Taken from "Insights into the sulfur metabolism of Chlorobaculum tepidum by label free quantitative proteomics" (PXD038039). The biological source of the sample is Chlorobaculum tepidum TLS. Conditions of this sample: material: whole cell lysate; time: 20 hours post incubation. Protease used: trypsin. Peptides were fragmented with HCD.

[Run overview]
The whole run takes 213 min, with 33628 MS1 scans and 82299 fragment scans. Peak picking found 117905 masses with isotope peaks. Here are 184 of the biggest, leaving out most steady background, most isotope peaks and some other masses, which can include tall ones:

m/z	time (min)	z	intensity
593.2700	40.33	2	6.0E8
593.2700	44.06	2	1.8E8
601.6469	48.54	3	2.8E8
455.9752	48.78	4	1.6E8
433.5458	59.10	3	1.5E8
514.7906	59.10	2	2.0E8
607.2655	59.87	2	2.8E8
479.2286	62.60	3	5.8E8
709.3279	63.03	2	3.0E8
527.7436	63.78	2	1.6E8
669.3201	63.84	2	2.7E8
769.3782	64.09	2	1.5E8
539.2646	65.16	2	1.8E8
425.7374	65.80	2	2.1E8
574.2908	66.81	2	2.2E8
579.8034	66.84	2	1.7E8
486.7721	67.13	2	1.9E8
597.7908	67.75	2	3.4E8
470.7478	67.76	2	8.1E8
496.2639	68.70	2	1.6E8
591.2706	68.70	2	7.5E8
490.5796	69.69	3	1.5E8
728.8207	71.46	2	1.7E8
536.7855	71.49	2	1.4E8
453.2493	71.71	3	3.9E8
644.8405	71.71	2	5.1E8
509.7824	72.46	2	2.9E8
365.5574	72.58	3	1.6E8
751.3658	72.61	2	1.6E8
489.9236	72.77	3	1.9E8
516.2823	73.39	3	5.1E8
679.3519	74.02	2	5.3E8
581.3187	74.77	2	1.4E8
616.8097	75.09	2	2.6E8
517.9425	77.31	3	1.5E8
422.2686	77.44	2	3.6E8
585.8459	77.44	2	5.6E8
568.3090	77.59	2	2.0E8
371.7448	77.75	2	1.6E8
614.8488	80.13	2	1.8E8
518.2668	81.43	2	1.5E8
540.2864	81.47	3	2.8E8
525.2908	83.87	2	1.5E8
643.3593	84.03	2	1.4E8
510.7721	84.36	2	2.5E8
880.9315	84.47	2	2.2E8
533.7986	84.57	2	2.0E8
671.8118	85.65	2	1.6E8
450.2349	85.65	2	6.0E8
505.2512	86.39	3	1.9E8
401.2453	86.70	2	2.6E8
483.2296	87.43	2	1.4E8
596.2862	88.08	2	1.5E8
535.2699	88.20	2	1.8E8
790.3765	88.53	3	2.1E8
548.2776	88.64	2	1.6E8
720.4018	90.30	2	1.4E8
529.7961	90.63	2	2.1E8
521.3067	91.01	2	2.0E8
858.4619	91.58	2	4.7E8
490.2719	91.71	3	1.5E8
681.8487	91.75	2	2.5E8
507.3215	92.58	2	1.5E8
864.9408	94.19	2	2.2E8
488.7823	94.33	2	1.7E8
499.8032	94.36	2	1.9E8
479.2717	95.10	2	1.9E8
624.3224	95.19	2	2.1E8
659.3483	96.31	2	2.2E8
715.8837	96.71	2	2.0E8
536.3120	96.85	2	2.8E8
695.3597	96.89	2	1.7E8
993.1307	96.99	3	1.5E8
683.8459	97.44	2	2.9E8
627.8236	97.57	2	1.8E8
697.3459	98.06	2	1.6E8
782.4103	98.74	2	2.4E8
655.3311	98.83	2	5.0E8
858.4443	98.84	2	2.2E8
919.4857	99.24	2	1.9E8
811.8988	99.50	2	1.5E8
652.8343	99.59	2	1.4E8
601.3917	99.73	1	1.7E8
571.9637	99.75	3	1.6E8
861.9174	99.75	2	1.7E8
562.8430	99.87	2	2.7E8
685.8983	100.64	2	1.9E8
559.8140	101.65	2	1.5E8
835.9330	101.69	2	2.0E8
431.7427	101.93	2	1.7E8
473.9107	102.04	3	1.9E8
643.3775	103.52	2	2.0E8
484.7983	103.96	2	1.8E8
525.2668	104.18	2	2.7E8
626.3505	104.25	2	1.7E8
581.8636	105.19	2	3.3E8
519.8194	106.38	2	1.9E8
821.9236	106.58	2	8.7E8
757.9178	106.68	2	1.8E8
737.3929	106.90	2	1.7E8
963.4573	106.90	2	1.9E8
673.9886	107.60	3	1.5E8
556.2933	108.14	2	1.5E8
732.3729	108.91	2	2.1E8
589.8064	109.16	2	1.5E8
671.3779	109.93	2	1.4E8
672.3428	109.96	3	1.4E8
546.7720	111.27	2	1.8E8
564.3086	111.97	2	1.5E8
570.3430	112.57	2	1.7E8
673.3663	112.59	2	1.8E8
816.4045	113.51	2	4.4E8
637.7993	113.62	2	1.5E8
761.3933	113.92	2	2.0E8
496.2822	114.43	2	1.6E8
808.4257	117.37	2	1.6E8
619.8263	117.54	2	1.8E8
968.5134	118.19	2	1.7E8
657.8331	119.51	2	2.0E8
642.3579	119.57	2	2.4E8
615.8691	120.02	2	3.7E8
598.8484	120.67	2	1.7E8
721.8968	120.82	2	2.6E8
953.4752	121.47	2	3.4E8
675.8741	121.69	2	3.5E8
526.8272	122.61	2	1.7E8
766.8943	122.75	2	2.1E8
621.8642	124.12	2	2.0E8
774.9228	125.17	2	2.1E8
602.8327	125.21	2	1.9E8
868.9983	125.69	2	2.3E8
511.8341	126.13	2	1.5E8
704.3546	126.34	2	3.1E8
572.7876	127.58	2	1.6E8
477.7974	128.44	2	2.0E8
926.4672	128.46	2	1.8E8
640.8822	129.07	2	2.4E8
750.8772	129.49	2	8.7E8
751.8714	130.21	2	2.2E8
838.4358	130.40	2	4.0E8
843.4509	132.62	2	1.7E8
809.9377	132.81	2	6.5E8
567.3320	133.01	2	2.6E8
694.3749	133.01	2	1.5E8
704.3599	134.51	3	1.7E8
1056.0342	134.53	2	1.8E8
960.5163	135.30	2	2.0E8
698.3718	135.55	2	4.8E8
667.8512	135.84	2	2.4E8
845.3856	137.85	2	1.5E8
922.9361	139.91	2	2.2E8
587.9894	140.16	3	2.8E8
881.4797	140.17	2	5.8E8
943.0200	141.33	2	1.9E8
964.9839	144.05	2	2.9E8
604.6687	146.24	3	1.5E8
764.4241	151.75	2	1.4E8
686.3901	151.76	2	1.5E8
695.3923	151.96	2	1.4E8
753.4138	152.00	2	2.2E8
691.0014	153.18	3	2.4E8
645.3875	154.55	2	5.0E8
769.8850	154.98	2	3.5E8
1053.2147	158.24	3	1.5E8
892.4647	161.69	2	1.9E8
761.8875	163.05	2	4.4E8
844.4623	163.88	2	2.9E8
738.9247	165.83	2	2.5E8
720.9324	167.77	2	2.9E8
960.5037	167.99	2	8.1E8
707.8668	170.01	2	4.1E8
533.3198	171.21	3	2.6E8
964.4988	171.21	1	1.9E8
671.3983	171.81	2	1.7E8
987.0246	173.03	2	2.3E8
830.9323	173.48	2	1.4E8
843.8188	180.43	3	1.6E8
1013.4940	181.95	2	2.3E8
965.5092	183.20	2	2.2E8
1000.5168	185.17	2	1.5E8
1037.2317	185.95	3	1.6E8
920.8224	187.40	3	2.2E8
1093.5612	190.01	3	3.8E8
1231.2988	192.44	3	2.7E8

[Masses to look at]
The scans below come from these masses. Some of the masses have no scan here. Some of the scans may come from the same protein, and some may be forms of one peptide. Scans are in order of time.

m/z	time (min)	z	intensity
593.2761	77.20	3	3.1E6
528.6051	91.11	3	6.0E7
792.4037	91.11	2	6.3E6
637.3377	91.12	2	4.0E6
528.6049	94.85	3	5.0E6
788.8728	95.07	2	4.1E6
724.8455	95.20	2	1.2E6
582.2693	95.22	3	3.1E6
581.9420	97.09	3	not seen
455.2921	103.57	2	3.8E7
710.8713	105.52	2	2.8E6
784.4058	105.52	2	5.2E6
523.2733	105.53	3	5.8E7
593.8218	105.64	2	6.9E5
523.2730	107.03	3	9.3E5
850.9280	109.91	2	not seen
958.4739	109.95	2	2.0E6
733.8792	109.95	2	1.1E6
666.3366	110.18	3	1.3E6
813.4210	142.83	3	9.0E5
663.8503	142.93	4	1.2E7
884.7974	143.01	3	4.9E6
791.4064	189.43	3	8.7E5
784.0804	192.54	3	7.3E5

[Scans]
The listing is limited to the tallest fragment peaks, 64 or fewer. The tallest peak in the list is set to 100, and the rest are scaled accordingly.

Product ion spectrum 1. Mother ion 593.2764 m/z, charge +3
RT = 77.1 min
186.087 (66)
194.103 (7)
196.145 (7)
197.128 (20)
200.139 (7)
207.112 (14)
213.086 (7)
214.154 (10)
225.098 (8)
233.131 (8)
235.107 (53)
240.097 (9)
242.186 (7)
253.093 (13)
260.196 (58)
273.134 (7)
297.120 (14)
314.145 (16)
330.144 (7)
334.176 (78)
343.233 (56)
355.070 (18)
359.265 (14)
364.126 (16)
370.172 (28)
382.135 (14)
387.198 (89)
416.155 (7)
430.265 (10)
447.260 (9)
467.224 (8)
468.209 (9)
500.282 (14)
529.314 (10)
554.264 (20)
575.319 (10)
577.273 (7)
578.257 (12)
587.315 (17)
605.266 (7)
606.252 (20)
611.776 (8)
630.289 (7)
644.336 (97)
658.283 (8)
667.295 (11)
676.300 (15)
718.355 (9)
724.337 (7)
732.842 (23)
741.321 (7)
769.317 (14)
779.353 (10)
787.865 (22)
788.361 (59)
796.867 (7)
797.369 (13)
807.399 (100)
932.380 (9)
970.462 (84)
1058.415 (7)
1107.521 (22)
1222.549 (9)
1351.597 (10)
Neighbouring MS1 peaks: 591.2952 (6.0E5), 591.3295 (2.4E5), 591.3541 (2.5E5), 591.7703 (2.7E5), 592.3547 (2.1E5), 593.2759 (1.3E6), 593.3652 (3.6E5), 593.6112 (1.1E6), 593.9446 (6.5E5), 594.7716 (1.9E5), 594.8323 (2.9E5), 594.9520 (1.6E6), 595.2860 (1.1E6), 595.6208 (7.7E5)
First choice: not identified

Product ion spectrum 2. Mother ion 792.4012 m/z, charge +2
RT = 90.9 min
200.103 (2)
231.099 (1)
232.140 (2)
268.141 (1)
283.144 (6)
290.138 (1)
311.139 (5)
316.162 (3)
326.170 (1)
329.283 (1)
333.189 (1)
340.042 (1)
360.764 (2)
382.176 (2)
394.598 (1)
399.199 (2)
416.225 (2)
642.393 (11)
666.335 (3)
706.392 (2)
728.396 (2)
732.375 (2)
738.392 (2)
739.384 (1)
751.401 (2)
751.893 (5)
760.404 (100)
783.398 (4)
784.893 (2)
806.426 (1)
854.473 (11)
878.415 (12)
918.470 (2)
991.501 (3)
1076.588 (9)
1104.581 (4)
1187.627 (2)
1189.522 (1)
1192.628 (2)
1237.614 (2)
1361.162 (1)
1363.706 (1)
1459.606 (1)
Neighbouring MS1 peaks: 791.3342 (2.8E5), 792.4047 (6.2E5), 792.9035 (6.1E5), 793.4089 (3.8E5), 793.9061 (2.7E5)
First choice: FYAQRPDLIM(+15.99)TGR, near certain, 99%
Source protein: Glutamine synthetase (glnA, Q8KCK4)
Labelled peaks: 232.14 = y(2), 333.19 = y(3), 706.39 = y(6), 918.47 = y(8), 311.14 = b(2), 382.18 = b(3), 666.34 = b(5), 878.42 = b(7), 991.50 = b(8), 1104.58 = b(9), 316.16 = y(3)-NH3, 416.23 = y(4)-CH4SO, 642.39 = y(6)-CH4SO, 854.47 = y(8)-CH4SO, 1187.63 = b(10)-CH4SO, 283.14 = a(2), 1076.59 = a(9), 760.40 = precursor-CH4SO++, 783.40 = precursor-H2O++, 326.17 = internal-PDL

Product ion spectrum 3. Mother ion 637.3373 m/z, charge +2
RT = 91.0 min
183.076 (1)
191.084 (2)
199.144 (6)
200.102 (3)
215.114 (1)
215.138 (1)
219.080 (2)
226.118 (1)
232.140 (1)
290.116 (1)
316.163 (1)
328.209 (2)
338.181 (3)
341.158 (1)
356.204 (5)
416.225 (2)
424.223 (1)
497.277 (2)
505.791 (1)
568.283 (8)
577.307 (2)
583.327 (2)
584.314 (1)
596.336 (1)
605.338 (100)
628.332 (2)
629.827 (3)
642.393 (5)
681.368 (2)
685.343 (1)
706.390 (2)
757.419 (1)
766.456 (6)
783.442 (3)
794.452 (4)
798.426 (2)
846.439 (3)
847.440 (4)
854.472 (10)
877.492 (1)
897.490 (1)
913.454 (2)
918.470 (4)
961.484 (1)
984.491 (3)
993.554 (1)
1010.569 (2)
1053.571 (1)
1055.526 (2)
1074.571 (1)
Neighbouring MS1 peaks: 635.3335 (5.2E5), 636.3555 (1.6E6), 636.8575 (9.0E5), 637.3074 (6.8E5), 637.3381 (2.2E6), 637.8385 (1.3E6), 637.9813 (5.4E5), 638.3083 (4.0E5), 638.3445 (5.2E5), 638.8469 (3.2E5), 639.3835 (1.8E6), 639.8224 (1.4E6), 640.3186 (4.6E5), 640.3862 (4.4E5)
Relative to scan 2, this peptide measures about 310.13 Da lighter. The two peak together, so the shorter may have broken off the longer in the ion source. The peaks in common include that scan's y(2), y(6) and y(8). Shifted by that mass: scan 2's b(5) to 356.20 (b(3) here), b(7) to 568.28 (b(5) here), b(8) to 681.37 (b(6) here), b(9) to 794.45 (b(7) here).
First choice: AQRPDLIM(+15.99)TGR, near certain, 99%
Source protein: Glutamine synthetase (glnA, Q8KCK4)
Labelled peaks: 232.14 = y(2), 706.39 = y(6), 918.47 = y(8), 1074.57 = y(9), 200.10 = b(2), 356.20 = b(3), 568.28 = b(5), 681.37 = b(6), 794.45 = b(7), 215.11 = y(2)-NH3, 316.16 = y(3)-NH3, 416.23 = y(4)-CH4SO, 642.39 = y(6)-CH4SO, 757.42 = y(7)-CH4SO, 854.47 = y(8)-CH4SO, 1010.57 = y(9)-CH4SO, 183.08 = b(2)-NH3, 877.49 = b(8)-CH4SO, 328.21 = a(3), 766.46 = a(7), 605.34 = precursor-CH4SO++, 628.33 = precursor-H2O++

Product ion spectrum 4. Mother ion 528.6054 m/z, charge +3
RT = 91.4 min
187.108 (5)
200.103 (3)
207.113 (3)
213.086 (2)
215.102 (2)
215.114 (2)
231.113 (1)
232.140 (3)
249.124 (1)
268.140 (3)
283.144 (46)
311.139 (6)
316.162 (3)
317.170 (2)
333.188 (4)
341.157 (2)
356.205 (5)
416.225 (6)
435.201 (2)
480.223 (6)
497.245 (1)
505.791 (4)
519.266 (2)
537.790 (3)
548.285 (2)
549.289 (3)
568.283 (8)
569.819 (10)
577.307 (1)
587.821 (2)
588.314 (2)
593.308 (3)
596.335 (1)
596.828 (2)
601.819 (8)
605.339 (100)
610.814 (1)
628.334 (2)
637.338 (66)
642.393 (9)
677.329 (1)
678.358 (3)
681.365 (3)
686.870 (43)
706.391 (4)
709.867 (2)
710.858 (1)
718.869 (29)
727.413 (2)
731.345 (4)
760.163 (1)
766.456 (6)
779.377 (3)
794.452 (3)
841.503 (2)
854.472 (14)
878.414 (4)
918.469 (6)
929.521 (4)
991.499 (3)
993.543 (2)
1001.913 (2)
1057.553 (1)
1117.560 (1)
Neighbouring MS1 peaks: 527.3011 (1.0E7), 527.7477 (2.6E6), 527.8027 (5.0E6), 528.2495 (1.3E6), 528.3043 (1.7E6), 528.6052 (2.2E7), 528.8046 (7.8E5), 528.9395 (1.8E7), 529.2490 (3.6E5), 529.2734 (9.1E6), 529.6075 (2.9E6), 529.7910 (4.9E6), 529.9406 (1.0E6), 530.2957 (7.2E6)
Same neutral mass as scan 2, in a different charge state. Recurring here: scan 2's b(2), b(7), b(8), y(2), y(3), y(6) and y(8).
First choice: FYAQRPDLIM(+15.99)TGR, near certain, 99%
Source protein: Glutamine synthetase (glnA, Q8KCK4)
Labelled peaks: 232.14 = y(2), 333.19 = y(3), 480.22 = y(4), 593.31 = y(5), 706.39 = y(6), 918.47 = y(8), 537.79 = y(9)++, 601.82 = y(10)++, 637.34 = y(11)++, 718.87 = y(12)++, 311.14 = b(2), 878.41 = b(7), 991.50 = b(8), 215.11 = y(2)-NH3, 316.16 = y(3)-NH3, 416.23 = y(4)-CH4SO, 642.39 = y(6)-CH4SO, 854.47 = y(8)-CH4SO, 1057.55 = y(9)-NH3, 505.79 = y(9)-CH4SO++, 569.82 = y(10)-CH4SO++, 605.34 = y(11)-CH4SO++, 628.33 = y(11)-H2O++, 686.87 = y(12)-CH4SO++, 709.87 = y(12)-H2O++, 283.14 = a(2), 200.10 = internal-AQ, 213.09 = internal-PD, 356.21 = internal-AQR, 497.25 = internal-QRPD, 519.27 = internal-YAQR

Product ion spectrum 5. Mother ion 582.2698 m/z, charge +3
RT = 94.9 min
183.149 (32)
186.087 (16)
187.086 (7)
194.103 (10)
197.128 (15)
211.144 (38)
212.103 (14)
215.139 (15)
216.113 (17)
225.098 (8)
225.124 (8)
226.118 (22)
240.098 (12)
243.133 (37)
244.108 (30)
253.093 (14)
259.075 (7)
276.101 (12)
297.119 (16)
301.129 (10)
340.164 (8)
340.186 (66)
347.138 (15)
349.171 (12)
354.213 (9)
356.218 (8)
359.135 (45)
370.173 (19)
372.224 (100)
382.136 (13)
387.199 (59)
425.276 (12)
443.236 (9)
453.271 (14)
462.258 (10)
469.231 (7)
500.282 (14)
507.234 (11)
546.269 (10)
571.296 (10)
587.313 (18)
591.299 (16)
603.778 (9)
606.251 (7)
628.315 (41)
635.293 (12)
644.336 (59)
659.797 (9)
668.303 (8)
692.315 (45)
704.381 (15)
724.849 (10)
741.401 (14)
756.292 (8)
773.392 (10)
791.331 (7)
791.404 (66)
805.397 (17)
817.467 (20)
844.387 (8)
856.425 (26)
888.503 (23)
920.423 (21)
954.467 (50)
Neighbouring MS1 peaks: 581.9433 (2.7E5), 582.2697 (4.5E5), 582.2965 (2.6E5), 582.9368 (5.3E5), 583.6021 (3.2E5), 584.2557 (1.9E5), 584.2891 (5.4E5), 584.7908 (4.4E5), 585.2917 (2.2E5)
First choice: GQQ(-17.03)LEDHYFGSIPDR, likely, 80% / GQ(-17.03)QLEDHYFGSIPDR, long shot, 5%
Too few site-determining ions to place the modification firmly.
Source protein: Glutamine synthetase (glnA, Q8KCK4)
Labelled peaks, taking the likeliest candidate: 387.20 = y(3), 194.10 = y(3)++, 500.28 = y(4), 587.31 = y(5), 644.34 = y(6), 791.40 = y(7), 954.47 = y(8), 546.27 = y(9)++, 603.78 = y(10)++, 668.30 = y(11)++, 724.85 = y(12)++, 844.39 = y(14)++, 186.09 = b(2), 297.12 = b(3), 791.33 = b(7), 370.17 = y(3)-NH3, 773.39 = y(7)-H2O, 382.14 = internal-EDH

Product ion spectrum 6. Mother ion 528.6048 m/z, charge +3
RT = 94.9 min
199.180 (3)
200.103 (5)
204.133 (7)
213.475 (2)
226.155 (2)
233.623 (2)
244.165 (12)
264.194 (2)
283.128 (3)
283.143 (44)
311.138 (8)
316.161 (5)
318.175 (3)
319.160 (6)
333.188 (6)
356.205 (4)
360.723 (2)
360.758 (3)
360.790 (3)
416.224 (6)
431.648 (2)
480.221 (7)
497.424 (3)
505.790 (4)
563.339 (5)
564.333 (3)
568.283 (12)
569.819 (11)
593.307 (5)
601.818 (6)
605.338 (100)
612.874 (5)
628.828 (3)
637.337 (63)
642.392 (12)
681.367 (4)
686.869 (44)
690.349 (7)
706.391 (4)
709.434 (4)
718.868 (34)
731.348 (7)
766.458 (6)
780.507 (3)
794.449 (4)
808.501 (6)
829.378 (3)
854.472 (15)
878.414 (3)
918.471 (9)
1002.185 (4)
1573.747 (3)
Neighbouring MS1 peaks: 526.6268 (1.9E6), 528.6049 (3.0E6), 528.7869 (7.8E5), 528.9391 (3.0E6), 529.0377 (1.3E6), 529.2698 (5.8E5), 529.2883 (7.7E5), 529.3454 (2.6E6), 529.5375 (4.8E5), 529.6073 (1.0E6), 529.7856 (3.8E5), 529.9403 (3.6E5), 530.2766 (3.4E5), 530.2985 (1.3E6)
The same precursor as scan 4, but 4 min later. Recurring here: that scan's y(3), y(4), y(5), y(6), y(8), y(10)++, y(11)++ and y(12)++.
First choice: FYAQRPDLIM(+15.99)TGR, near certain, 99%
Source protein: Glutamine synthetase (glnA, Q8KCK4)
Labelled peaks: 333.19 = y(3), 480.22 = y(4), 593.31 = y(5), 706.39 = y(6), 918.47 = y(8), 601.82 = y(10)++, 637.34 = y(11)++, 718.87 = y(12)++, 311.14 = b(2), 878.41 = b(7), 316.16 = y(3)-NH3, 416.22 = y(4)-CH4SO, 642.39 = y(6)-CH4SO, 854.47 = y(8)-CH4SO, 569.82 = y(10)-CH4SO++, 605.34 = y(11)-CH4SO++, 628.83 = y(11)-NH3++, 686.87 = y(12)-CH4SO++, 283.14 = a(2), 356.21 = internal-AQR

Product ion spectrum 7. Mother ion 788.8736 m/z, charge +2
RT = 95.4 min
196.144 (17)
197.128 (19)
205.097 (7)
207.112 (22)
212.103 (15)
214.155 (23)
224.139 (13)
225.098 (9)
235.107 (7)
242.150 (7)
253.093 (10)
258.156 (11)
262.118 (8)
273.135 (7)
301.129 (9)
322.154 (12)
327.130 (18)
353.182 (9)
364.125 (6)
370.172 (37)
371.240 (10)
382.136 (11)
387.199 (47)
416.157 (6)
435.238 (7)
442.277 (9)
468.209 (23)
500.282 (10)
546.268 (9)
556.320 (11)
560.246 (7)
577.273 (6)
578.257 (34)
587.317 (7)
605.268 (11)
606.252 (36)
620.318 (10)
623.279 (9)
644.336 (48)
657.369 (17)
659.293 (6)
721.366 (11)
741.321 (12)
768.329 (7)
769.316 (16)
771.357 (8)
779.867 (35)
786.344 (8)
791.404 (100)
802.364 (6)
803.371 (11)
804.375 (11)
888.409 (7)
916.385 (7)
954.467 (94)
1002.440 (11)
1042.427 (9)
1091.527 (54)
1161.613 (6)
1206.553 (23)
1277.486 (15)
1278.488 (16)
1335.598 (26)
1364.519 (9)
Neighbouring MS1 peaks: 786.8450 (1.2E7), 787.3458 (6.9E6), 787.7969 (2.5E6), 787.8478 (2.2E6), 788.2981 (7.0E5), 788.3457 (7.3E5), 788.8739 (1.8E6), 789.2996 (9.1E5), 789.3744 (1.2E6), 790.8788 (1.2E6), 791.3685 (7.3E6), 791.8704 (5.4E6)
First choice: QLEDHYFGSIPDR, near certain, 99%
Source protein: Glutamine synthetase (glnA, Q8KCK4)
Labelled peaks: 387.20 = y(3), 500.28 = y(4), 587.32 = y(5), 644.34 = y(6), 791.40 = y(7), 954.47 = y(8), 1091.53 = y(9), 546.27 = y(9)++, 1206.55 = y(10), 1335.60 = y(11), 242.15 = b(2), 623.28 = b(5), 786.34 = b(6), 370.17 = y(3)-NH3, 659.29 = y(11)-H2O++, 224.14 = b(2)-H2O, 353.18 = b(3)-H2O, 468.21 = b(4)-H2O, 605.27 = b(5)-H2O, 606.25 = b(5)-NH3, 768.33 = b(6)-H2O, 769.32 = b(6)-NH3, 916.39 = b(7)-NH3, 214.16 = a(2), 779.87 = precursor-H2O++, 205.10 = internal-FG, 225.10 = internal-DH-CO, 253.09 = internal-DH, 273.14 = internal-HY-CO, 301.13 = internal-HY, 364.13 = internal-EDH-H2O, 382.14 = internal-EDH, 416.16 = internal-DHY

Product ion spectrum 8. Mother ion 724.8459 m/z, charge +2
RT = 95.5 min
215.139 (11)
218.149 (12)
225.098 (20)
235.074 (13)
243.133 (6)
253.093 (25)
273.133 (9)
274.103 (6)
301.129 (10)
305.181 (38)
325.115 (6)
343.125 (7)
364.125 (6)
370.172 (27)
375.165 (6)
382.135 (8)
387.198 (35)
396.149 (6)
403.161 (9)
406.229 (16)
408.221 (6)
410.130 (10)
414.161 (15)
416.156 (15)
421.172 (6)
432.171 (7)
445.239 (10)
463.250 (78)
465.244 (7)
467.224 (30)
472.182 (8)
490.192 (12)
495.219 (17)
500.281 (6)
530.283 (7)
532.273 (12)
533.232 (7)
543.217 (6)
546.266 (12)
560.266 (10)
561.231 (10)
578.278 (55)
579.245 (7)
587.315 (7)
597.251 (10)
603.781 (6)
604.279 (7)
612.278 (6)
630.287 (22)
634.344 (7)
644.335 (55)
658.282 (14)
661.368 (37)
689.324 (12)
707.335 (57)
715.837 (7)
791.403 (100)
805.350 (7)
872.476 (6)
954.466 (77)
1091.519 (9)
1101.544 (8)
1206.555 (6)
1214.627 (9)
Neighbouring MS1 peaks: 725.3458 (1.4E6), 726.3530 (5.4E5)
Against scan 7, the neutral mass is about 128.06 Da lighter. Recurring here: that scan's y(4), y(5), y(6), y(7), y(8), y(9), y(9)++ and y(10). Shifted by that mass: that scan's b(5) to 495.22 (b(4) here), b(6) to 658.28 (b(5) here).
First choice: LEDHYFGSIPDR, near certain, 99%
Source protein: Glutamine synthetase (glnA, Q8KCK4)
Labelled peaks: 387.20 = y(3), 500.28 = y(4), 587.32 = y(5), 644.34 = y(6), 791.40 = y(7), 954.47 = y(8), 1091.52 = y(9), 546.27 = y(9)++, 1206.56 = y(10), 603.78 = y(10)++, 243.13 = b(2), 495.22 = b(4), 658.28 = b(5), 805.35 = b(6), 370.17 = y(3)-NH3, 215.14 = a(2), 467.22 = a(4), 630.29 = a(5), 715.84 = precursor-H2O++, 364.13 = internal-EDH-H2O, 382.14 = internal-EDH, 416.16 = internal-DHY, 604.28 = y(10)++ isotope

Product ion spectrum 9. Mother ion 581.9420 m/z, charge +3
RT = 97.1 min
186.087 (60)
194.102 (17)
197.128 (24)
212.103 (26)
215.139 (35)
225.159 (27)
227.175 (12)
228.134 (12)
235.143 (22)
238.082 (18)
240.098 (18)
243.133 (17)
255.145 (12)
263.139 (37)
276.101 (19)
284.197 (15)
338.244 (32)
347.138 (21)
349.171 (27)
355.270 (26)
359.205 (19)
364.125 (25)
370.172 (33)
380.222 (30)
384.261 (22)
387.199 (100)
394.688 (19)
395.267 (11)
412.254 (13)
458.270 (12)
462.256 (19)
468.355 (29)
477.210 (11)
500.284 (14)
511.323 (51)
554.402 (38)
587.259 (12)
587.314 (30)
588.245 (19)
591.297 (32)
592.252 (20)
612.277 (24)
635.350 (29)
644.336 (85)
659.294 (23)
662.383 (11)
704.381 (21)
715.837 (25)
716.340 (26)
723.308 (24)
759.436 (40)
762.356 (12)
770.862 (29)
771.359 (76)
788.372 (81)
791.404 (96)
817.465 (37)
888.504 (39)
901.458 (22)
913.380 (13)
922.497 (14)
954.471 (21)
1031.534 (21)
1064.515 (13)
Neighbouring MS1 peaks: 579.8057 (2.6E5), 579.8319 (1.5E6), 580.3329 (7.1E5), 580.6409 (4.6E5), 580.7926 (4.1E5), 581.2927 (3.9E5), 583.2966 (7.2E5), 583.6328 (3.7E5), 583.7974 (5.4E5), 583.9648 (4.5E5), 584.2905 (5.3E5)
Against scan 7, the neutral mass is about 167.07 Da heavier. Recurring here: that scan's y(3), y(4), y(5), y(6), y(7) and y(8).
First choice: GQQLED(-18.01)HYFGSIPDR, toss-up, 60% / GQQLE(-18.01)DHYFGSIPDR, long shot, 30%
Too few site-determining ions to place the modification firmly.
Source protein: Glutamine synthetase (glnA, Q8KCK4)
Labelled peaks, taking the likeliest candidate: 387.20 = y(3), 194.10 = y(3)++, 500.28 = y(4), 587.31 = y(5), 644.34 = y(6), 791.40 = y(7), 954.47 = y(8), 659.29 = y(11)++, 715.84 = y(12)++, 186.09 = b(2), 477.21 = b(8)++, 370.17 = y(3)-NH3, 770.86 = y(13)-H2O++, 771.36 = y(13)-NH3++, 364.13 = internal-ED(-18.01)H, 716.34 = y(12)++ isotope

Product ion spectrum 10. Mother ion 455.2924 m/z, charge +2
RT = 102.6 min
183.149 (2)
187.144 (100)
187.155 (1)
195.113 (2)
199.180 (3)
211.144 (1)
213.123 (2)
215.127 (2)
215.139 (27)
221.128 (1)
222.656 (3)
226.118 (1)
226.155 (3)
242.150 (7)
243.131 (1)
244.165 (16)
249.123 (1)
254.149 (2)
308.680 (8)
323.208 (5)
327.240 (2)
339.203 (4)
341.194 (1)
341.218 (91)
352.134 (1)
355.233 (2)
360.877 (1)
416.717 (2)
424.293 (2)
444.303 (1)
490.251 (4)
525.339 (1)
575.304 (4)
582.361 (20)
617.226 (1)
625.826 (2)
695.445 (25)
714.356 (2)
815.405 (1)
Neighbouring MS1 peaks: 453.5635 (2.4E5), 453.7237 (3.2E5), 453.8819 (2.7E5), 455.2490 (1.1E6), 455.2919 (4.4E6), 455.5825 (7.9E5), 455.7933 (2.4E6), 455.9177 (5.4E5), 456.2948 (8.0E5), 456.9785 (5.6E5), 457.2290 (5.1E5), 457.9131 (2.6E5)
First choice: TLLGALPPK, near certain, 99%
Source protein: Glutamine synthetase (glnA, Q8KCK4)
Labelled peaks: 244.17 = y(2), 341.22 = y(3), 525.34 = y(5), 582.36 = y(6), 695.45 = y(7), 215.14 = b(2), 226.16 = y(2)-H2O, 323.21 = y(3)-H2O, 187.14 = a(2), 183.15 = internal-LP-CO, 195.11 = internal-PP, 211.14 = internal-LP, 242.15 = internal-LGA, 339.20 = internal-GALP, 355.23 = internal-LLGA

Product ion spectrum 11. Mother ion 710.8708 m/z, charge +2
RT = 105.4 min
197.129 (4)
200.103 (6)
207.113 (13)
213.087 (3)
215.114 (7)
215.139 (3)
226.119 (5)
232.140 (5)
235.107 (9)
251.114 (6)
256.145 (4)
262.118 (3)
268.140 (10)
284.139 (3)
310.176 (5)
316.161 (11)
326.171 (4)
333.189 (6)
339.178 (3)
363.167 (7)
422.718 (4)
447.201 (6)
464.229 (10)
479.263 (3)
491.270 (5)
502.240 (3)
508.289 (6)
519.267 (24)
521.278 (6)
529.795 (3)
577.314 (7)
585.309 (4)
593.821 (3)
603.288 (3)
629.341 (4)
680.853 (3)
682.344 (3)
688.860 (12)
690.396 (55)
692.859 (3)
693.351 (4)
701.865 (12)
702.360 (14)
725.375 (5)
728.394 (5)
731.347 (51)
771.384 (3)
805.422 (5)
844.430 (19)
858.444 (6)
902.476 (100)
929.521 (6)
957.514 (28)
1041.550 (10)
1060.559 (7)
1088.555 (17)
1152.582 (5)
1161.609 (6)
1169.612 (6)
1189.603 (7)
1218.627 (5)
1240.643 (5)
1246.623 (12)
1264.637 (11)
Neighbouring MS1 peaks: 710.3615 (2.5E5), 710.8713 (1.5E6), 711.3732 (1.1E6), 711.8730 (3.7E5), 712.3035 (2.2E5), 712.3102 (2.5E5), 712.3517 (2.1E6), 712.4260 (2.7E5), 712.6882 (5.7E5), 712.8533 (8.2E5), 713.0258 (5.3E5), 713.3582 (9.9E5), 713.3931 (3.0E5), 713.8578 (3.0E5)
First choice: YAQRPDLIMTGR, near certain, 99%
Source protein: Glutamine synthetase (glnA, Q8KCK4)
Labelled peaks: 232.14 = y(2), 333.19 = y(3), 464.23 = y(4), 577.31 = y(5), 690.40 = y(6), 805.42 = y(7), 902.48 = y(8), 529.80 = y(9)++, 593.82 = y(10)++, 629.34 = y(11)++, 235.11 = b(2), 363.17 = b(3), 519.27 = b(4), 731.35 = b(6), 844.43 = b(7), 422.72 = b(7)++, 957.51 = b(8), 479.26 = b(8)++, 1088.56 = b(9), 1189.60 = b(10), 1246.62 = b(11), 215.11 = y(2)-NH3, 316.16 = y(3)-NH3, 447.20 = y(4)-NH3, 1041.55 = y(9)-NH3, 521.28 = y(9)-NH3++, 1169.61 = y(10)-NH3, 585.31 = y(10)-NH3++, 1240.64 = y(11)-NH3, 502.24 = b(4)-NH3, 207.11 = a(2), 491.27 = a(4), 929.52 = a(8), 1060.56 = a(9), 1161.61 = a(10), 1218.63 = a(11), 701.87 = precursor-H2O++, 702.36 = precursor-NH3++, 200.10 = internal-AQ, 213.09 = internal-PD, 326.17 = internal-PDL

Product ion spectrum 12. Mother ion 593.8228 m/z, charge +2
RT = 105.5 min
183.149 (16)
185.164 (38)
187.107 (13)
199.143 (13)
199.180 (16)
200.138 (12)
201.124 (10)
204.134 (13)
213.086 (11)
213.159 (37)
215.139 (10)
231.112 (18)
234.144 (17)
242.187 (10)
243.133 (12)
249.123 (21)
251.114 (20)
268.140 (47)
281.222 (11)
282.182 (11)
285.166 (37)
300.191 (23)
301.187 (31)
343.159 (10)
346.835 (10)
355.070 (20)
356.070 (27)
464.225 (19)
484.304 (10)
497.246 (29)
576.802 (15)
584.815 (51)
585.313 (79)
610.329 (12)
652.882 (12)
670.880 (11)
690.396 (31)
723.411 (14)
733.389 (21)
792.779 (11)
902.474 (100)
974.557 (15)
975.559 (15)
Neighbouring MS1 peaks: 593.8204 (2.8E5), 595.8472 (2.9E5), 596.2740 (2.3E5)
Against scan 11, the neutral mass is about 234.10 Da lighter. The peaks in common include that scan's y(4), y(6) and y(8). Shifted by that mass: scan 11's b(4) to 285.17 (b(2) here), b(6) to 497.25 (b(4) here), b(7) to 610.33 (b(5) here), b(8) to 723.41 (b(6) here).
First choice: QRPDLIMTGR, toss-up, 60% / other, toss-up, 40%
Source protein: Glutamine synthetase (glnA, Q8KCK4), if the peptide is right
Labelled peaks: 464.23 = y(4), 690.40 = y(6), 902.47 = y(8), 285.17 = b(2), 497.25 = b(4), 610.33 = b(5), 723.41 = b(6), 268.14 = b(2)-NH3, 584.82 = precursor-H2O++, 585.31 = precursor-NH3++, 213.09 = internal-PD

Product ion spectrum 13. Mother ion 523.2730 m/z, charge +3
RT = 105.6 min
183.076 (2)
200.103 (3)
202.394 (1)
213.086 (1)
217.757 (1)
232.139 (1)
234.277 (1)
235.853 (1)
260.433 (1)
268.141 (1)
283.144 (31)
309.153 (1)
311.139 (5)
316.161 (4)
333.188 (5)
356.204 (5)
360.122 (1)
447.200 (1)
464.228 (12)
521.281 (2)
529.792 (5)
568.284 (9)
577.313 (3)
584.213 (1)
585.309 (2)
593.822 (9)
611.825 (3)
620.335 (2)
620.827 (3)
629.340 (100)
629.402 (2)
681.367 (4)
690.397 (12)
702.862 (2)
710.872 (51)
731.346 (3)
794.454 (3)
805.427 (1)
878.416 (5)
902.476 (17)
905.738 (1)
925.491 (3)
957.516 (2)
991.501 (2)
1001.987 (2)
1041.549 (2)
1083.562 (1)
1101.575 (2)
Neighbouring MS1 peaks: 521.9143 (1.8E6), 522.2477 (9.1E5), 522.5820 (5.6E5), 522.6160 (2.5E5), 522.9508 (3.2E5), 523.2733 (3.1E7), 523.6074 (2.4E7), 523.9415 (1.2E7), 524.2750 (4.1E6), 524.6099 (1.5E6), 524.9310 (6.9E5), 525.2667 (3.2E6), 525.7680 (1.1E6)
Relative to scan 2, the neutral mass is about 15.99 Da lighter. Shared peaks include that scan's b(2), b(7), b(8), y(2) and y(3). Moved by the same mass: that scan's y(6) to 690.40, y(8) to 902.48.
First choice: FYAQRPDLIMTGR, near certain, 99%
Source protein: Glutamine synthetase (glnA, Q8KCK4)
Labelled peaks: 232.14 = y(2), 333.19 = y(3), 464.23 = y(4), 577.31 = y(5), 690.40 = y(6), 805.43 = y(7), 902.48 = y(8), 529.79 = y(9)++, 593.82 = y(10)++, 629.34 = y(11)++, 710.87 = y(12)++, 311.14 = b(2), 878.42 = b(7), 991.50 = b(8), 316.16 = y(3)-NH3, 447.20 = y(4)-NH3, 1041.55 = y(9)-NH3, 521.28 = y(9)-NH3++, 585.31 = y(10)-NH3++, 620.34 = y(11)-H2O++, 620.83 = y(11)-NH3++, 283.14 = a(2), 200.10 = internal-AQ, 213.09 = internal-PD, 356.20 = internal-AQR

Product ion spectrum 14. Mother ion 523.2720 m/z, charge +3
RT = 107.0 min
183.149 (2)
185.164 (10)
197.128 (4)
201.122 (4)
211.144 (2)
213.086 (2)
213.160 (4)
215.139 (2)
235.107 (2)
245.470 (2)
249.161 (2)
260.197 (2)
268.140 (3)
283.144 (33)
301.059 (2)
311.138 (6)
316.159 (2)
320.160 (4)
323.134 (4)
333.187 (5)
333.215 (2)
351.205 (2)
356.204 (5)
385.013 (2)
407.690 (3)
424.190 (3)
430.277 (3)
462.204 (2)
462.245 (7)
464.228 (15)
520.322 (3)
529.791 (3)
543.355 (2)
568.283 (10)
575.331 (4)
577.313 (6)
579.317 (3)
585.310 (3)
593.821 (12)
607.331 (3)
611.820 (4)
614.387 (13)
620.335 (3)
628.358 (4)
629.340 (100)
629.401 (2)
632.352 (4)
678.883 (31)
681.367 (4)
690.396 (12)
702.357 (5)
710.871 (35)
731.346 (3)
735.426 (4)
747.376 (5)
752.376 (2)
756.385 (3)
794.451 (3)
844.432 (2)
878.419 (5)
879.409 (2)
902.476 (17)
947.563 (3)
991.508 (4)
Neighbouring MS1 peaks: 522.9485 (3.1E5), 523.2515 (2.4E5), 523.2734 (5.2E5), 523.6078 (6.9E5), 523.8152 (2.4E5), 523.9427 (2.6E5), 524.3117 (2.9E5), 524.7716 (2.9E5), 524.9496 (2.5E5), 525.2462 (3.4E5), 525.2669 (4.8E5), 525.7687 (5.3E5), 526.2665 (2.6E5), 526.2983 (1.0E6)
Same precursor as scan 13. The peaks in common include scan 13's y(4), y(5), y(6), y(8), y(9)++, y(10)++, y(11)++ and y(12)++.
First choice: FYAQRPDLIMTGR, near certain, 99%
Source protein: Glutamine synthetase (glnA, Q8KCK4)
Labelled peaks: 333.19 = y(3), 464.23 = y(4), 577.31 = y(5), 690.40 = y(6), 902.48 = y(8), 529.79 = y(9)++, 593.82 = y(10)++, 629.34 = y(11)++, 710.87 = y(12)++, 311.14 = b(2), 878.42 = b(7), 991.51 = b(8), 316.16 = y(3)-NH3, 585.31 = y(10)-NH3++, 620.34 = y(11)-H2O++, 702.36 = y(12)-NH3++, 283.14 = a(2), 213.09 = internal-PD, 235.11 = internal-YA, 356.20 = internal-AQR

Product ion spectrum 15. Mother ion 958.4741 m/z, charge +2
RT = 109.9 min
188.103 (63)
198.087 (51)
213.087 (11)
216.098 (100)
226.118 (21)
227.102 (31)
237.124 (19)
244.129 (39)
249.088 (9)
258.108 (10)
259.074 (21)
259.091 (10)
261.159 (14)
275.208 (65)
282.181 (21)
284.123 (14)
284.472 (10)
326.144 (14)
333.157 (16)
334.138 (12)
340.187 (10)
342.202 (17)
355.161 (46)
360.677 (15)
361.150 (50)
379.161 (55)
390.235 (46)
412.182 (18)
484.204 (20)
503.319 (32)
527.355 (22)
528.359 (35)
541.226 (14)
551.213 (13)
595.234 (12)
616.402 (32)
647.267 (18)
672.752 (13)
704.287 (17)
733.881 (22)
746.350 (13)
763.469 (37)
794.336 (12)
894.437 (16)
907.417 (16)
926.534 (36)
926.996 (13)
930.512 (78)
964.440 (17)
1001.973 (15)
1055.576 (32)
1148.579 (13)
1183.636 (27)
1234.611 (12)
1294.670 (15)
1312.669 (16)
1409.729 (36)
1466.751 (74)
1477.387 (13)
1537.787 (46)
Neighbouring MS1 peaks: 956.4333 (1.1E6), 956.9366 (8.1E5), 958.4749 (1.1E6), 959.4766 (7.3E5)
First choice: NTYAGPEQEYFLIDKK, near certain, 99%
Source protein: Glutamine synthetase (glnA, Q8KCK4)
Labelled peaks: 275.21 = y(2), 390.24 = y(3), 503.32 = y(4), 616.40 = y(5), 763.47 = y(6), 926.53 = y(7), 1055.58 = y(8), 1183.64 = y(9), 1312.67 = y(10), 1409.73 = y(11), 1466.75 = y(12), 733.88 = y(12)++, 1537.79 = y(13), 216.10 = b(2), 379.16 = b(3), 1294.67 = y(10)-H2O, 198.09 = b(2)-H2O, 361.15 = b(3)-H2O, 188.10 = a(2), 226.12 = internal-AGP, 227.10 = internal-PE, 244.13 = internal-DK, 258.11 = internal-EQ, 261.16 = internal-FL, 284.12 = internal-GPE, 342.20 = internal-LID, 355.16 = internal-PEQ, 412.18 = internal-GPEQ, 484.20 = internal-PEQE, 647.27 = internal-PEQEY, 794.34 = internal-PEQEYF

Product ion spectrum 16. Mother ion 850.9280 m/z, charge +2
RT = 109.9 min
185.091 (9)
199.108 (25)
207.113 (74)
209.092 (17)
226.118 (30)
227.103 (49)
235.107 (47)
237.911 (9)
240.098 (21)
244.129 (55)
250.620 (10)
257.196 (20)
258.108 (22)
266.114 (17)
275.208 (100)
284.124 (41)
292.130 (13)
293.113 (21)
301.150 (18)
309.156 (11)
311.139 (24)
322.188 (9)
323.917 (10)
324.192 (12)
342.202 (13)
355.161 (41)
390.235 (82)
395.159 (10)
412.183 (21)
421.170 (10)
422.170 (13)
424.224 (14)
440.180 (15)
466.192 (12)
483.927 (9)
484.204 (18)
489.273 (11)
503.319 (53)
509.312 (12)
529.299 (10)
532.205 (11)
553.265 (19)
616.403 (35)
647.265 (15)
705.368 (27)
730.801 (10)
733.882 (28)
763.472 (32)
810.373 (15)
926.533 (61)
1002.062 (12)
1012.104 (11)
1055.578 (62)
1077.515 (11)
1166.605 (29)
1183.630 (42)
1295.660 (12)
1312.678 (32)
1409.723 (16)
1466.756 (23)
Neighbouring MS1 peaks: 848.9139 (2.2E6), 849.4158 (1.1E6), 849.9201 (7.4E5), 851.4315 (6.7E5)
Against scan 15, this peptide measures about 215.09 Da lighter. The peaks in common include that scan's y(6), y(7), y(8), y(9), y(10), y(11), y(12) and y(12)++.
First choice: YAGPEQEYFLIDKK, near certain, 99%
Source protein: Glutamine synthetase (glnA, Q8KCK4)
Labelled peaks: 275.21 = y(2), 390.24 = y(3), 503.32 = y(4), 616.40 = y(5), 763.47 = y(6), 926.53 = y(7), 1055.58 = y(8), 1183.63 = y(9), 1312.68 = y(10), 1409.72 = y(11), 705.37 = y(11)++, 1466.76 = y(12), 733.88 = y(12)++, 235.11 = b(2), 292.13 = b(3), 257.20 = y(2)-H2O, 1166.61 = y(9)-NH3, 1295.66 = y(10)-NH3, 207.11 = a(2), 199.11 = internal-PE-CO, 209.09 = internal-PE-H2O, 226.12 = internal-AGP, 227.10 = internal-PE, 240.10 = internal-EQ-H2O, 244.13 = internal-DK, 258.11 = internal-EQ, 266.11 = internal-GPE-H2O, 284.12 = internal-GPE, 293.11 = internal-EY, 311.14 = internal-YF, 342.20 = internal-LID, 355.16 = internal-PEQ, 412.18 = internal-GPEQ, 421.17 = internal-QEY, 422.17 = internal-EYF-H2O, 424.22 = internal-YFL, 440.18 = internal-EYF, 484.20 = internal-PEQE, 489.27 = internal-FLID, 553.27 = internal-EYFL, 647.27 = internal-PEQEY

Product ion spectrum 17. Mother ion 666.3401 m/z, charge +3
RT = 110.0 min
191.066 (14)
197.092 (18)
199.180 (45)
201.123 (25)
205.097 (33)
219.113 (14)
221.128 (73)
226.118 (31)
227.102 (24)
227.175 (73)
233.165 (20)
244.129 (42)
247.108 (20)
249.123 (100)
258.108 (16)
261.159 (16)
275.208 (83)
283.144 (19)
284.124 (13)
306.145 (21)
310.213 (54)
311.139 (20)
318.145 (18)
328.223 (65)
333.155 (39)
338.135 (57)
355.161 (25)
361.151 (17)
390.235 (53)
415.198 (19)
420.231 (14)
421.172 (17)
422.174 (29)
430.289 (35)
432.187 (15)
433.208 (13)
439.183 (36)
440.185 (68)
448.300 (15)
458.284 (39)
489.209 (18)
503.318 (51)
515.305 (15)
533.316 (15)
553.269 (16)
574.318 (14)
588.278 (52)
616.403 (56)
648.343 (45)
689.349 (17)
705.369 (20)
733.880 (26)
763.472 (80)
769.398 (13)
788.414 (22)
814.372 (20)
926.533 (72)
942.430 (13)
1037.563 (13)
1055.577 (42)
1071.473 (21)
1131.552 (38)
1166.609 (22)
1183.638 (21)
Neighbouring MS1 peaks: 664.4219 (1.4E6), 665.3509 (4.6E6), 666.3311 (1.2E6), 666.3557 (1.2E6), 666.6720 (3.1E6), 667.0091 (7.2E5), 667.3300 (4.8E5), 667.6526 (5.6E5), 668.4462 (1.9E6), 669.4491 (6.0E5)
Compared with scan 15, this peptide measures about 81.06 Da heavier. Shared peaks include that scan's y(3), y(4), y(5), y(6), y(7), y(8), y(9) and y(12)++.
First choice: VNT(-18.01)YAGPEQEYFLIDKK, very likely, 85% / other, long shot, 15%
Source protein: Glutamine synthetase (glnA, Q8KCK4)
Labelled peaks: 275.21 = y(2), 390.24 = y(3), 503.32 = y(4), 616.40 = y(5), 763.47 = y(6), 926.53 = y(7), 1055.58 = y(8), 1183.64 = y(9), 705.37 = y(11)++, 733.88 = y(12)++, 769.40 = y(13)++, 588.28 = b(6), 814.37 = b(8), 942.43 = b(9), 1071.47 = b(10), 1037.56 = y(8)-H2O, 1166.61 = y(9)-NH3, 197.09 = b(2)-NH3, 226.12 = internal-AGP, 284.12 = internal-GPE, 318.15 = internal-T(-18.01)YA, 355.16 = internal-PEQ, 361.15 = internal-NT(-18.01)Y, 421.17 = internal-QEY, 422.17 = internal-EYF-H2O, 432.19 = internal-NT(-18.01)YA, 440.19 = internal-EYF, 553.27 = internal-EYFL

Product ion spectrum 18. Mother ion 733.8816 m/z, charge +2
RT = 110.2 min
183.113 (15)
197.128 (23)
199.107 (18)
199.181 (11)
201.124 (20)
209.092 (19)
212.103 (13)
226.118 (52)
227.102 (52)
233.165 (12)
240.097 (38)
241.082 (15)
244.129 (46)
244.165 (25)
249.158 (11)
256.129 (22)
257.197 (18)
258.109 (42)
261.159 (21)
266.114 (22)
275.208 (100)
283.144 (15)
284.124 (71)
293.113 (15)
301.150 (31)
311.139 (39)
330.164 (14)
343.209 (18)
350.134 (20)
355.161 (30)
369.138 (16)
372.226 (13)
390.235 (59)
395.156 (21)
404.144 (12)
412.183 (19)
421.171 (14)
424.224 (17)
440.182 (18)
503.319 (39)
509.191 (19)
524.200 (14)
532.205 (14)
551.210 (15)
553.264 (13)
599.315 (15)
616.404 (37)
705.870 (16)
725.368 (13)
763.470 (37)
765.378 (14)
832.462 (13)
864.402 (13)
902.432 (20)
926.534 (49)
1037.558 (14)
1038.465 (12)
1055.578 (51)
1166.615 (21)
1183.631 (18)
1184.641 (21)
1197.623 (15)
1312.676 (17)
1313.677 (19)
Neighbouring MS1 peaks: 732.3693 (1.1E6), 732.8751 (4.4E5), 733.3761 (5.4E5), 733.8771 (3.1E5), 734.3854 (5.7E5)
Relative to scan 16, the neutral mass is about 234.09 Da lighter. Recurring here: scan 16's y(3), y(4), y(5), y(6), y(7), y(8), y(9) and y(10).
First choice: GPEQEYFLIDKK, near certain, 99%
Source protein: Glutamine synthetase (glnA, Q8KCK4)
Labelled peaks: 275.21 = y(2), 390.24 = y(3), 503.32 = y(4), 616.40 = y(5), 763.47 = y(6), 926.53 = y(7), 1055.58 = y(8), 1183.63 = y(9), 1312.68 = y(10), 284.12 = b(3), 412.18 = b(4), 257.20 = y(2)-H2O, 372.23 = y(3)-H2O, 1037.56 = y(8)-H2O, 1166.62 = y(9)-NH3, 266.11 = b(3)-H2O, 395.16 = b(4)-NH3, 524.20 = b(5)-NH3, 256.13 = a(3), 725.37 = precursor-NH3++, 199.11 = internal-PE-CO, 209.09 = internal-PE-H2O, 227.10 = internal-PE, 233.17 = internal-FL-CO, 240.10 = internal-EQ-H2O, 244.13 = internal-DK, 258.11 = internal-EQ, 261.16 = internal-FL, 283.14 = internal-YF-CO, 293.11 = internal-EY, 311.14 = internal-YF, 355.16 = internal-PEQ, 421.17 = internal-QEY, 424.22 = internal-YFL, 440.18 = internal-EYF, 553.26 = internal-EYFL, 1184.64 = y(9) isotope, 1313.68 = y(10) isotope

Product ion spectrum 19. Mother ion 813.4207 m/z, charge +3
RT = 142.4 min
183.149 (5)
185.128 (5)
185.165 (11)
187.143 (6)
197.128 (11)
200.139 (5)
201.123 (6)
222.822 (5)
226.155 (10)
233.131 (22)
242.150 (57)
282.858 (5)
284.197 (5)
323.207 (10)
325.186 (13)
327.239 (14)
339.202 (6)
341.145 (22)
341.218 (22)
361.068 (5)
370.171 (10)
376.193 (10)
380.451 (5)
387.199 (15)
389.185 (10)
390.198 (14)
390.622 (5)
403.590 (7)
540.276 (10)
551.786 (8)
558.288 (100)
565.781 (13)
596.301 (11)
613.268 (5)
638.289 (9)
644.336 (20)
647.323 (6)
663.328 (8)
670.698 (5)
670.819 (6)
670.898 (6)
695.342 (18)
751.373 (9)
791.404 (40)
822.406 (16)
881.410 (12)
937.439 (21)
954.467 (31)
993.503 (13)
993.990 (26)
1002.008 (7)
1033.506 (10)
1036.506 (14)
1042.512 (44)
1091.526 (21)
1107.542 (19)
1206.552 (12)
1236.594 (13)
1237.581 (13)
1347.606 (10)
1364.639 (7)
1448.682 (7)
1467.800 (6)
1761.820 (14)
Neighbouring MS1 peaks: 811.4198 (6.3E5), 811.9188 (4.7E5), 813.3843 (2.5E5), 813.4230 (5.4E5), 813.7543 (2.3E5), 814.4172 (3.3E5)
Against scan 7, this peptide measures about 861.51 Da heavier. Shared peaks include scan 7's y(3), y(6), y(7), y(8), y(9) and y(10).
First choice: LGALPPKGQQLEDHYFGSIPDR, near certain, 99%
Source protein: Glutamine synthetase (glnA, Q8KCK4)
Labelled peaks: 387.20 = y(3), 644.34 = y(6), 791.40 = y(7), 954.47 = y(8), 1091.53 = y(9), 1206.55 = y(10), 1448.68 = y(12), 1761.82 = y(15), 881.41 = y(15)++, 993.99 = y(17)++, 1042.51 = y(18)++, 242.15 = b(3), 370.17 = y(3)-NH3, 937.44 = y(8)-NH3, 1033.51 = y(18)-H2O++, 323.21 = internal-PPK, 339.20 = internal-GALP

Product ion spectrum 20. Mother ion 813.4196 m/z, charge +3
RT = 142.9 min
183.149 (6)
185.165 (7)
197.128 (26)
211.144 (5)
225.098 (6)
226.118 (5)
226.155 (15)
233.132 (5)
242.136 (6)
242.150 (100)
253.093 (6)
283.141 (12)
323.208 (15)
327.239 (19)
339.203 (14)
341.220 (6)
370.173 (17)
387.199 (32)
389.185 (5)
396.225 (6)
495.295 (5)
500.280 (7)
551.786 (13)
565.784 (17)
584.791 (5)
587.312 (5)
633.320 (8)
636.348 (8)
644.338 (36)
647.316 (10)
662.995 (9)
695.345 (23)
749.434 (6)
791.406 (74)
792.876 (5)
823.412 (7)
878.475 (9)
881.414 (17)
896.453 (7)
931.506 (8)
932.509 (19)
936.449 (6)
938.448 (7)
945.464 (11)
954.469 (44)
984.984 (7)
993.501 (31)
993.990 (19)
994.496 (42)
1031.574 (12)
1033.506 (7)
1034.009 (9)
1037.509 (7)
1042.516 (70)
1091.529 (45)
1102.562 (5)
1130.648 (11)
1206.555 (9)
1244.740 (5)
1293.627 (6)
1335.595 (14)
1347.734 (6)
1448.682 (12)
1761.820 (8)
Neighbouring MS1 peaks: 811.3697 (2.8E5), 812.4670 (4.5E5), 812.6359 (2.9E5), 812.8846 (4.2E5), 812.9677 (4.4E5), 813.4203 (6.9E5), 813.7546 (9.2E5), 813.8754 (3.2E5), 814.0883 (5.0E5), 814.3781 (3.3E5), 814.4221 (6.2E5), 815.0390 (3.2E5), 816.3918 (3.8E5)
Same precursor as scan 19. The peaks in common include that scan's y(8), y(9), y(10), y(12), y(15), y(15)++, y(17)++ and y(18)++.
First choice: LGALPPKGQQLEDHYFGSIPDR, near certain, 99%
Source protein: Glutamine synthetase (glnA, Q8KCK4)
Labelled peaks: 387.20 = y(3), 500.28 = y(4), 587.31 = y(5), 644.34 = y(6), 791.41 = y(7), 954.47 = y(8), 1091.53 = y(9), 1206.56 = y(10), 1335.60 = y(11), 1448.68 = y(12), 1761.82 = y(15), 881.41 = y(15)++, 945.46 = y(16)++, 993.99 = y(17)++, 1042.52 = y(18)++, 242.15 = b(3), 1347.73 = b(13), 370.17 = y(3)-NH3, 984.98 = y(17)-H2O++, 1033.51 = y(18)-H2O++, 1034.01 = y(18)-NH3++, 183.15 = internal-LP-CO, 211.14 = internal-LP, 225.10 = internal-DH-CO, 226.16 = internal-PK, 253.09 = internal-DH, 323.21 = internal-PPK, 339.20 = internal-GALP, 636.35 = internal-PPKGQQ, 994.50 = y(17)++ isotope

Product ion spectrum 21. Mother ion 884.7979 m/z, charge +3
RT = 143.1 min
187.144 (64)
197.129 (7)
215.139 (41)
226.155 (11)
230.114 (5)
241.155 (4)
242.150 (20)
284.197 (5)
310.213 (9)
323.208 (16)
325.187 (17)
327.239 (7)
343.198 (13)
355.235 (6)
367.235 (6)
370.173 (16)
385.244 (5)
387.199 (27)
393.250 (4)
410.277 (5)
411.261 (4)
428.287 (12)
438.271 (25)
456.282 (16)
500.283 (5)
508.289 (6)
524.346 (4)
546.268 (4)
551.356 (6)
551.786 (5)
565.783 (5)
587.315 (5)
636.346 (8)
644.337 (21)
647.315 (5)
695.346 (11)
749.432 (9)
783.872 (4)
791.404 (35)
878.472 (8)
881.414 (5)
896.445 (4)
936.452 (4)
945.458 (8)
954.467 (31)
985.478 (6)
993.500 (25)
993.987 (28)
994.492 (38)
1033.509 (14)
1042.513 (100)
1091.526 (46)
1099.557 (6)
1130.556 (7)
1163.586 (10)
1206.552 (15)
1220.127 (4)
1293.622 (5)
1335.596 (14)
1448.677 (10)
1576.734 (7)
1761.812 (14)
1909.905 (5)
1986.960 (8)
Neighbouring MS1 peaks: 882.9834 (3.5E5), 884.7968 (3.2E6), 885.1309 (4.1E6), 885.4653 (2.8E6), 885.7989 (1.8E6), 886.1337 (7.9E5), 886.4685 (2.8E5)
Relative to scan 19, this peptide measures about 214.13 Da heavier. Shared peaks include that scan's y(8), y(9), y(10), y(12), y(15), y(15)++, y(17)++ and y(18)++. Shifted by that mass: that scan's b(3) to 456.28 (b(5) here).
First choice: TLLGALPPKGQQLEDHYFGSIPDR, near certain, 99%
Source protein: Glutamine synthetase (glnA, Q8KCK4)
Labelled peaks: 387.20 = y(3), 500.28 = y(4), 587.32 = y(5), 644.34 = y(6), 791.40 = y(7), 954.47 = y(8), 1091.53 = y(9), 546.27 = y(9)++, 1206.55 = y(10), 1335.60 = y(11), 1448.68 = y(12), 1576.73 = y(13), 1761.81 = y(15), 881.41 = y(15)++, 945.46 = y(16)++, 1986.96 = y(17), 993.99 = y(17)++, 1042.51 = y(18)++, 215.14 = b(2), 385.24 = b(4), 456.28 = b(5), 370.17 = y(3)-NH3, 936.45 = y(8)-H2O, 985.48 = y(17)-NH3++, 1033.51 = y(18)-H2O++, 197.13 = b(2)-H2O, 310.21 = b(3)-H2O, 367.24 = b(4)-H2O, 438.27 = b(5)-H2O, 551.36 = b(6)-H2O, 187.14 = a(2), 428.29 = a(5), 226.16 = internal-PK, 242.15 = internal-QL, 284.20 = internal-LLG, 323.21 = internal-PPK, 355.24 = internal-LLGA, 508.29 = internal-PPKGQ, 636.35 = internal-PPKGQQ, 994.49 = y(17)++ isotope

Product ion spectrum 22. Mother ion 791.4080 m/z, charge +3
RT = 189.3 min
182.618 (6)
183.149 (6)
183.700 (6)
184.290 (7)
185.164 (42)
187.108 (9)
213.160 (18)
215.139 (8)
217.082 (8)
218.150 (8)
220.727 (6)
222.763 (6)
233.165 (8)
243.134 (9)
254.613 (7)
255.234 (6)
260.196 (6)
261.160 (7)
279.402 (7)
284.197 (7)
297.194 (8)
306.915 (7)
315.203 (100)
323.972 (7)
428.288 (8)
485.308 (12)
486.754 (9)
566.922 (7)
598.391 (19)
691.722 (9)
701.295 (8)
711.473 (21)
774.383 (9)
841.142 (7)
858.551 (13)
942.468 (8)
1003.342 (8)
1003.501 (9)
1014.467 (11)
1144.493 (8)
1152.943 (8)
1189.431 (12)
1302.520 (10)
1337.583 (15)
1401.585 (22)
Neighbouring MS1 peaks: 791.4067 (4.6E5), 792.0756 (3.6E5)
First choice: VLEFM(+15.99)QEVEEELFLLGIPAK with a sodium ion in place of a proton (+21.982 Da); the site is not settled, very likely, 90%
Source protein: Glutamine synthetase (glnA, Q8KCK4)
Labelled peaks: 218.15 = y(2), 315.20 = y(3), 428.29 = y(4), 485.31 = y(5), 598.39 = y(6), 711.47 = y(7), 858.55 = y(8), 942.47 = y(16)++, 213.16 = b(2), 1014.47 = b(8), 1401.59 = b(11), 297.19 = y(3)-H2O, 1337.58 = b(11)-CH4SO, 185.16 = a(2), 215.14 = internal-LE-CO, 233.17 = internal-LF-CO, 243.13 = internal-LE, 261.16 = internal-LF, 284.20 = internal-LLG

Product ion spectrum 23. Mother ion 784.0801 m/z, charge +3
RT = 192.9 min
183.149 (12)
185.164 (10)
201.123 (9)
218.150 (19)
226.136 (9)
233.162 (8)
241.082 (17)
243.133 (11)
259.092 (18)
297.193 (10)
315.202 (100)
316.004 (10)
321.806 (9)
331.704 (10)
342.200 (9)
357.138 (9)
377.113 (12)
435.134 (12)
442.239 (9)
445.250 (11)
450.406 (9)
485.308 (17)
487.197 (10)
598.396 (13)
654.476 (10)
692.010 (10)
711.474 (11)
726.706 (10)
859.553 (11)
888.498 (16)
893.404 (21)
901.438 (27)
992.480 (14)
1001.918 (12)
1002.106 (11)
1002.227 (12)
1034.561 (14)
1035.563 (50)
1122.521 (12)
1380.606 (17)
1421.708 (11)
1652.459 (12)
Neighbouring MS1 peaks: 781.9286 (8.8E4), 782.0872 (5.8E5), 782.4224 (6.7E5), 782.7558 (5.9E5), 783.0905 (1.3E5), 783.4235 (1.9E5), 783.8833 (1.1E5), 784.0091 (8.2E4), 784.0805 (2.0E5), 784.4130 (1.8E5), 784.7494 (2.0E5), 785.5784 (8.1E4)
Compared with scan 22, the neutral mass is about 21.98 Da lighter. Recurring here: that scan's y(2), y(3), y(5), y(6) and y(7). Moved by the same mass: that scan's b(8) to 992.48.
First choice: VLEFM(+15.99)QEVEEELFLLGIPAK, very likely, 90%
Source protein: Glutamine synthetase (glnA, Q8KCK4)
Labelled peaks: 218.15 = y(2), 315.20 = y(3), 485.31 = y(5), 598.40 = y(6), 711.47 = y(7), 342.20 = b(3), 893.40 = b(7), 992.48 = b(8), 201.12 = y(2)-NH3, 297.19 = y(3)-H2O, 185.16 = a(2)

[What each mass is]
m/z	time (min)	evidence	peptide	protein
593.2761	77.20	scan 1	no label	-
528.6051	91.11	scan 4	FYAQRPDLIM(+15.99)TGR	glnA
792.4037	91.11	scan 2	FYAQRPDLIM(+15.99)TGR	glnA
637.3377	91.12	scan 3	AQRPDLIM(+15.99)TGR	glnA
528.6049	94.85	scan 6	FYAQRPDLIM(+15.99)TGR	glnA
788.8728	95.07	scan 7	QLEDHYFGSIPDR	glnA
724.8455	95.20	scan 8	LEDHYFGSIPDR	glnA
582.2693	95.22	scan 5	GQQ(-17.03)LEDHYFGSIPDR (site uncertain)	glnA
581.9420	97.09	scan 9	GQQLED(-18.01)HYFGSIPDR (site uncertain)	glnA
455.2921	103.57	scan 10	TLLGALPPK	glnA
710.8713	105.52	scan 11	YAQRPDLIMTGR	glnA
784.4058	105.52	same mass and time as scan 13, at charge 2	FYAQRPDLIMTGR	glnA
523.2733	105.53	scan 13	FYAQRPDLIMTGR	glnA
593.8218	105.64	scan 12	QRPDLIMTGR (uncertain)	glnA, if the peptide is right
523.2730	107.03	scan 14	FYAQRPDLIMTGR	glnA
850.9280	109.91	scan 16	YAGPEQEYFLIDKK	glnA
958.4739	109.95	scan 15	NTYAGPEQEYFLIDKK	glnA
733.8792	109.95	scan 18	GPEQEYFLIDKK	glnA
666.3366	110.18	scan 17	VNT(-18.01)YAGPEQEYFLIDKK	glnA
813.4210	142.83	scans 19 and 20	LGALPPKGQQLEDHYFGSIPDR	glnA
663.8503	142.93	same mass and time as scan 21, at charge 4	TLLGALPPKGQQLEDHYFGSIPDR	glnA
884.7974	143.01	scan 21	TLLGALPPKGQQLEDHYFGSIPDR	glnA
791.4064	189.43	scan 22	VLEFM(+15.99)QEVEEELFLLGIPAK with a sodium ion in place of a proton (+21.982 Da); the site is not settled	glnA
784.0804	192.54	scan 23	VLEFM(+15.99)QEVEEELFLLGIPAK	glnA

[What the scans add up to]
- Scans 2, 3, 4, 5, 6, 7, 8, 9, 10, 11, 13, 14, 15, 16, 17, 18, 19, 20, 21, 22 and 23: 14 peptides of Glutamine synthetase (glnA, Q8KCK4). These scans cover residues 195-268 of its 714 residues. Scan 12 may belong here too.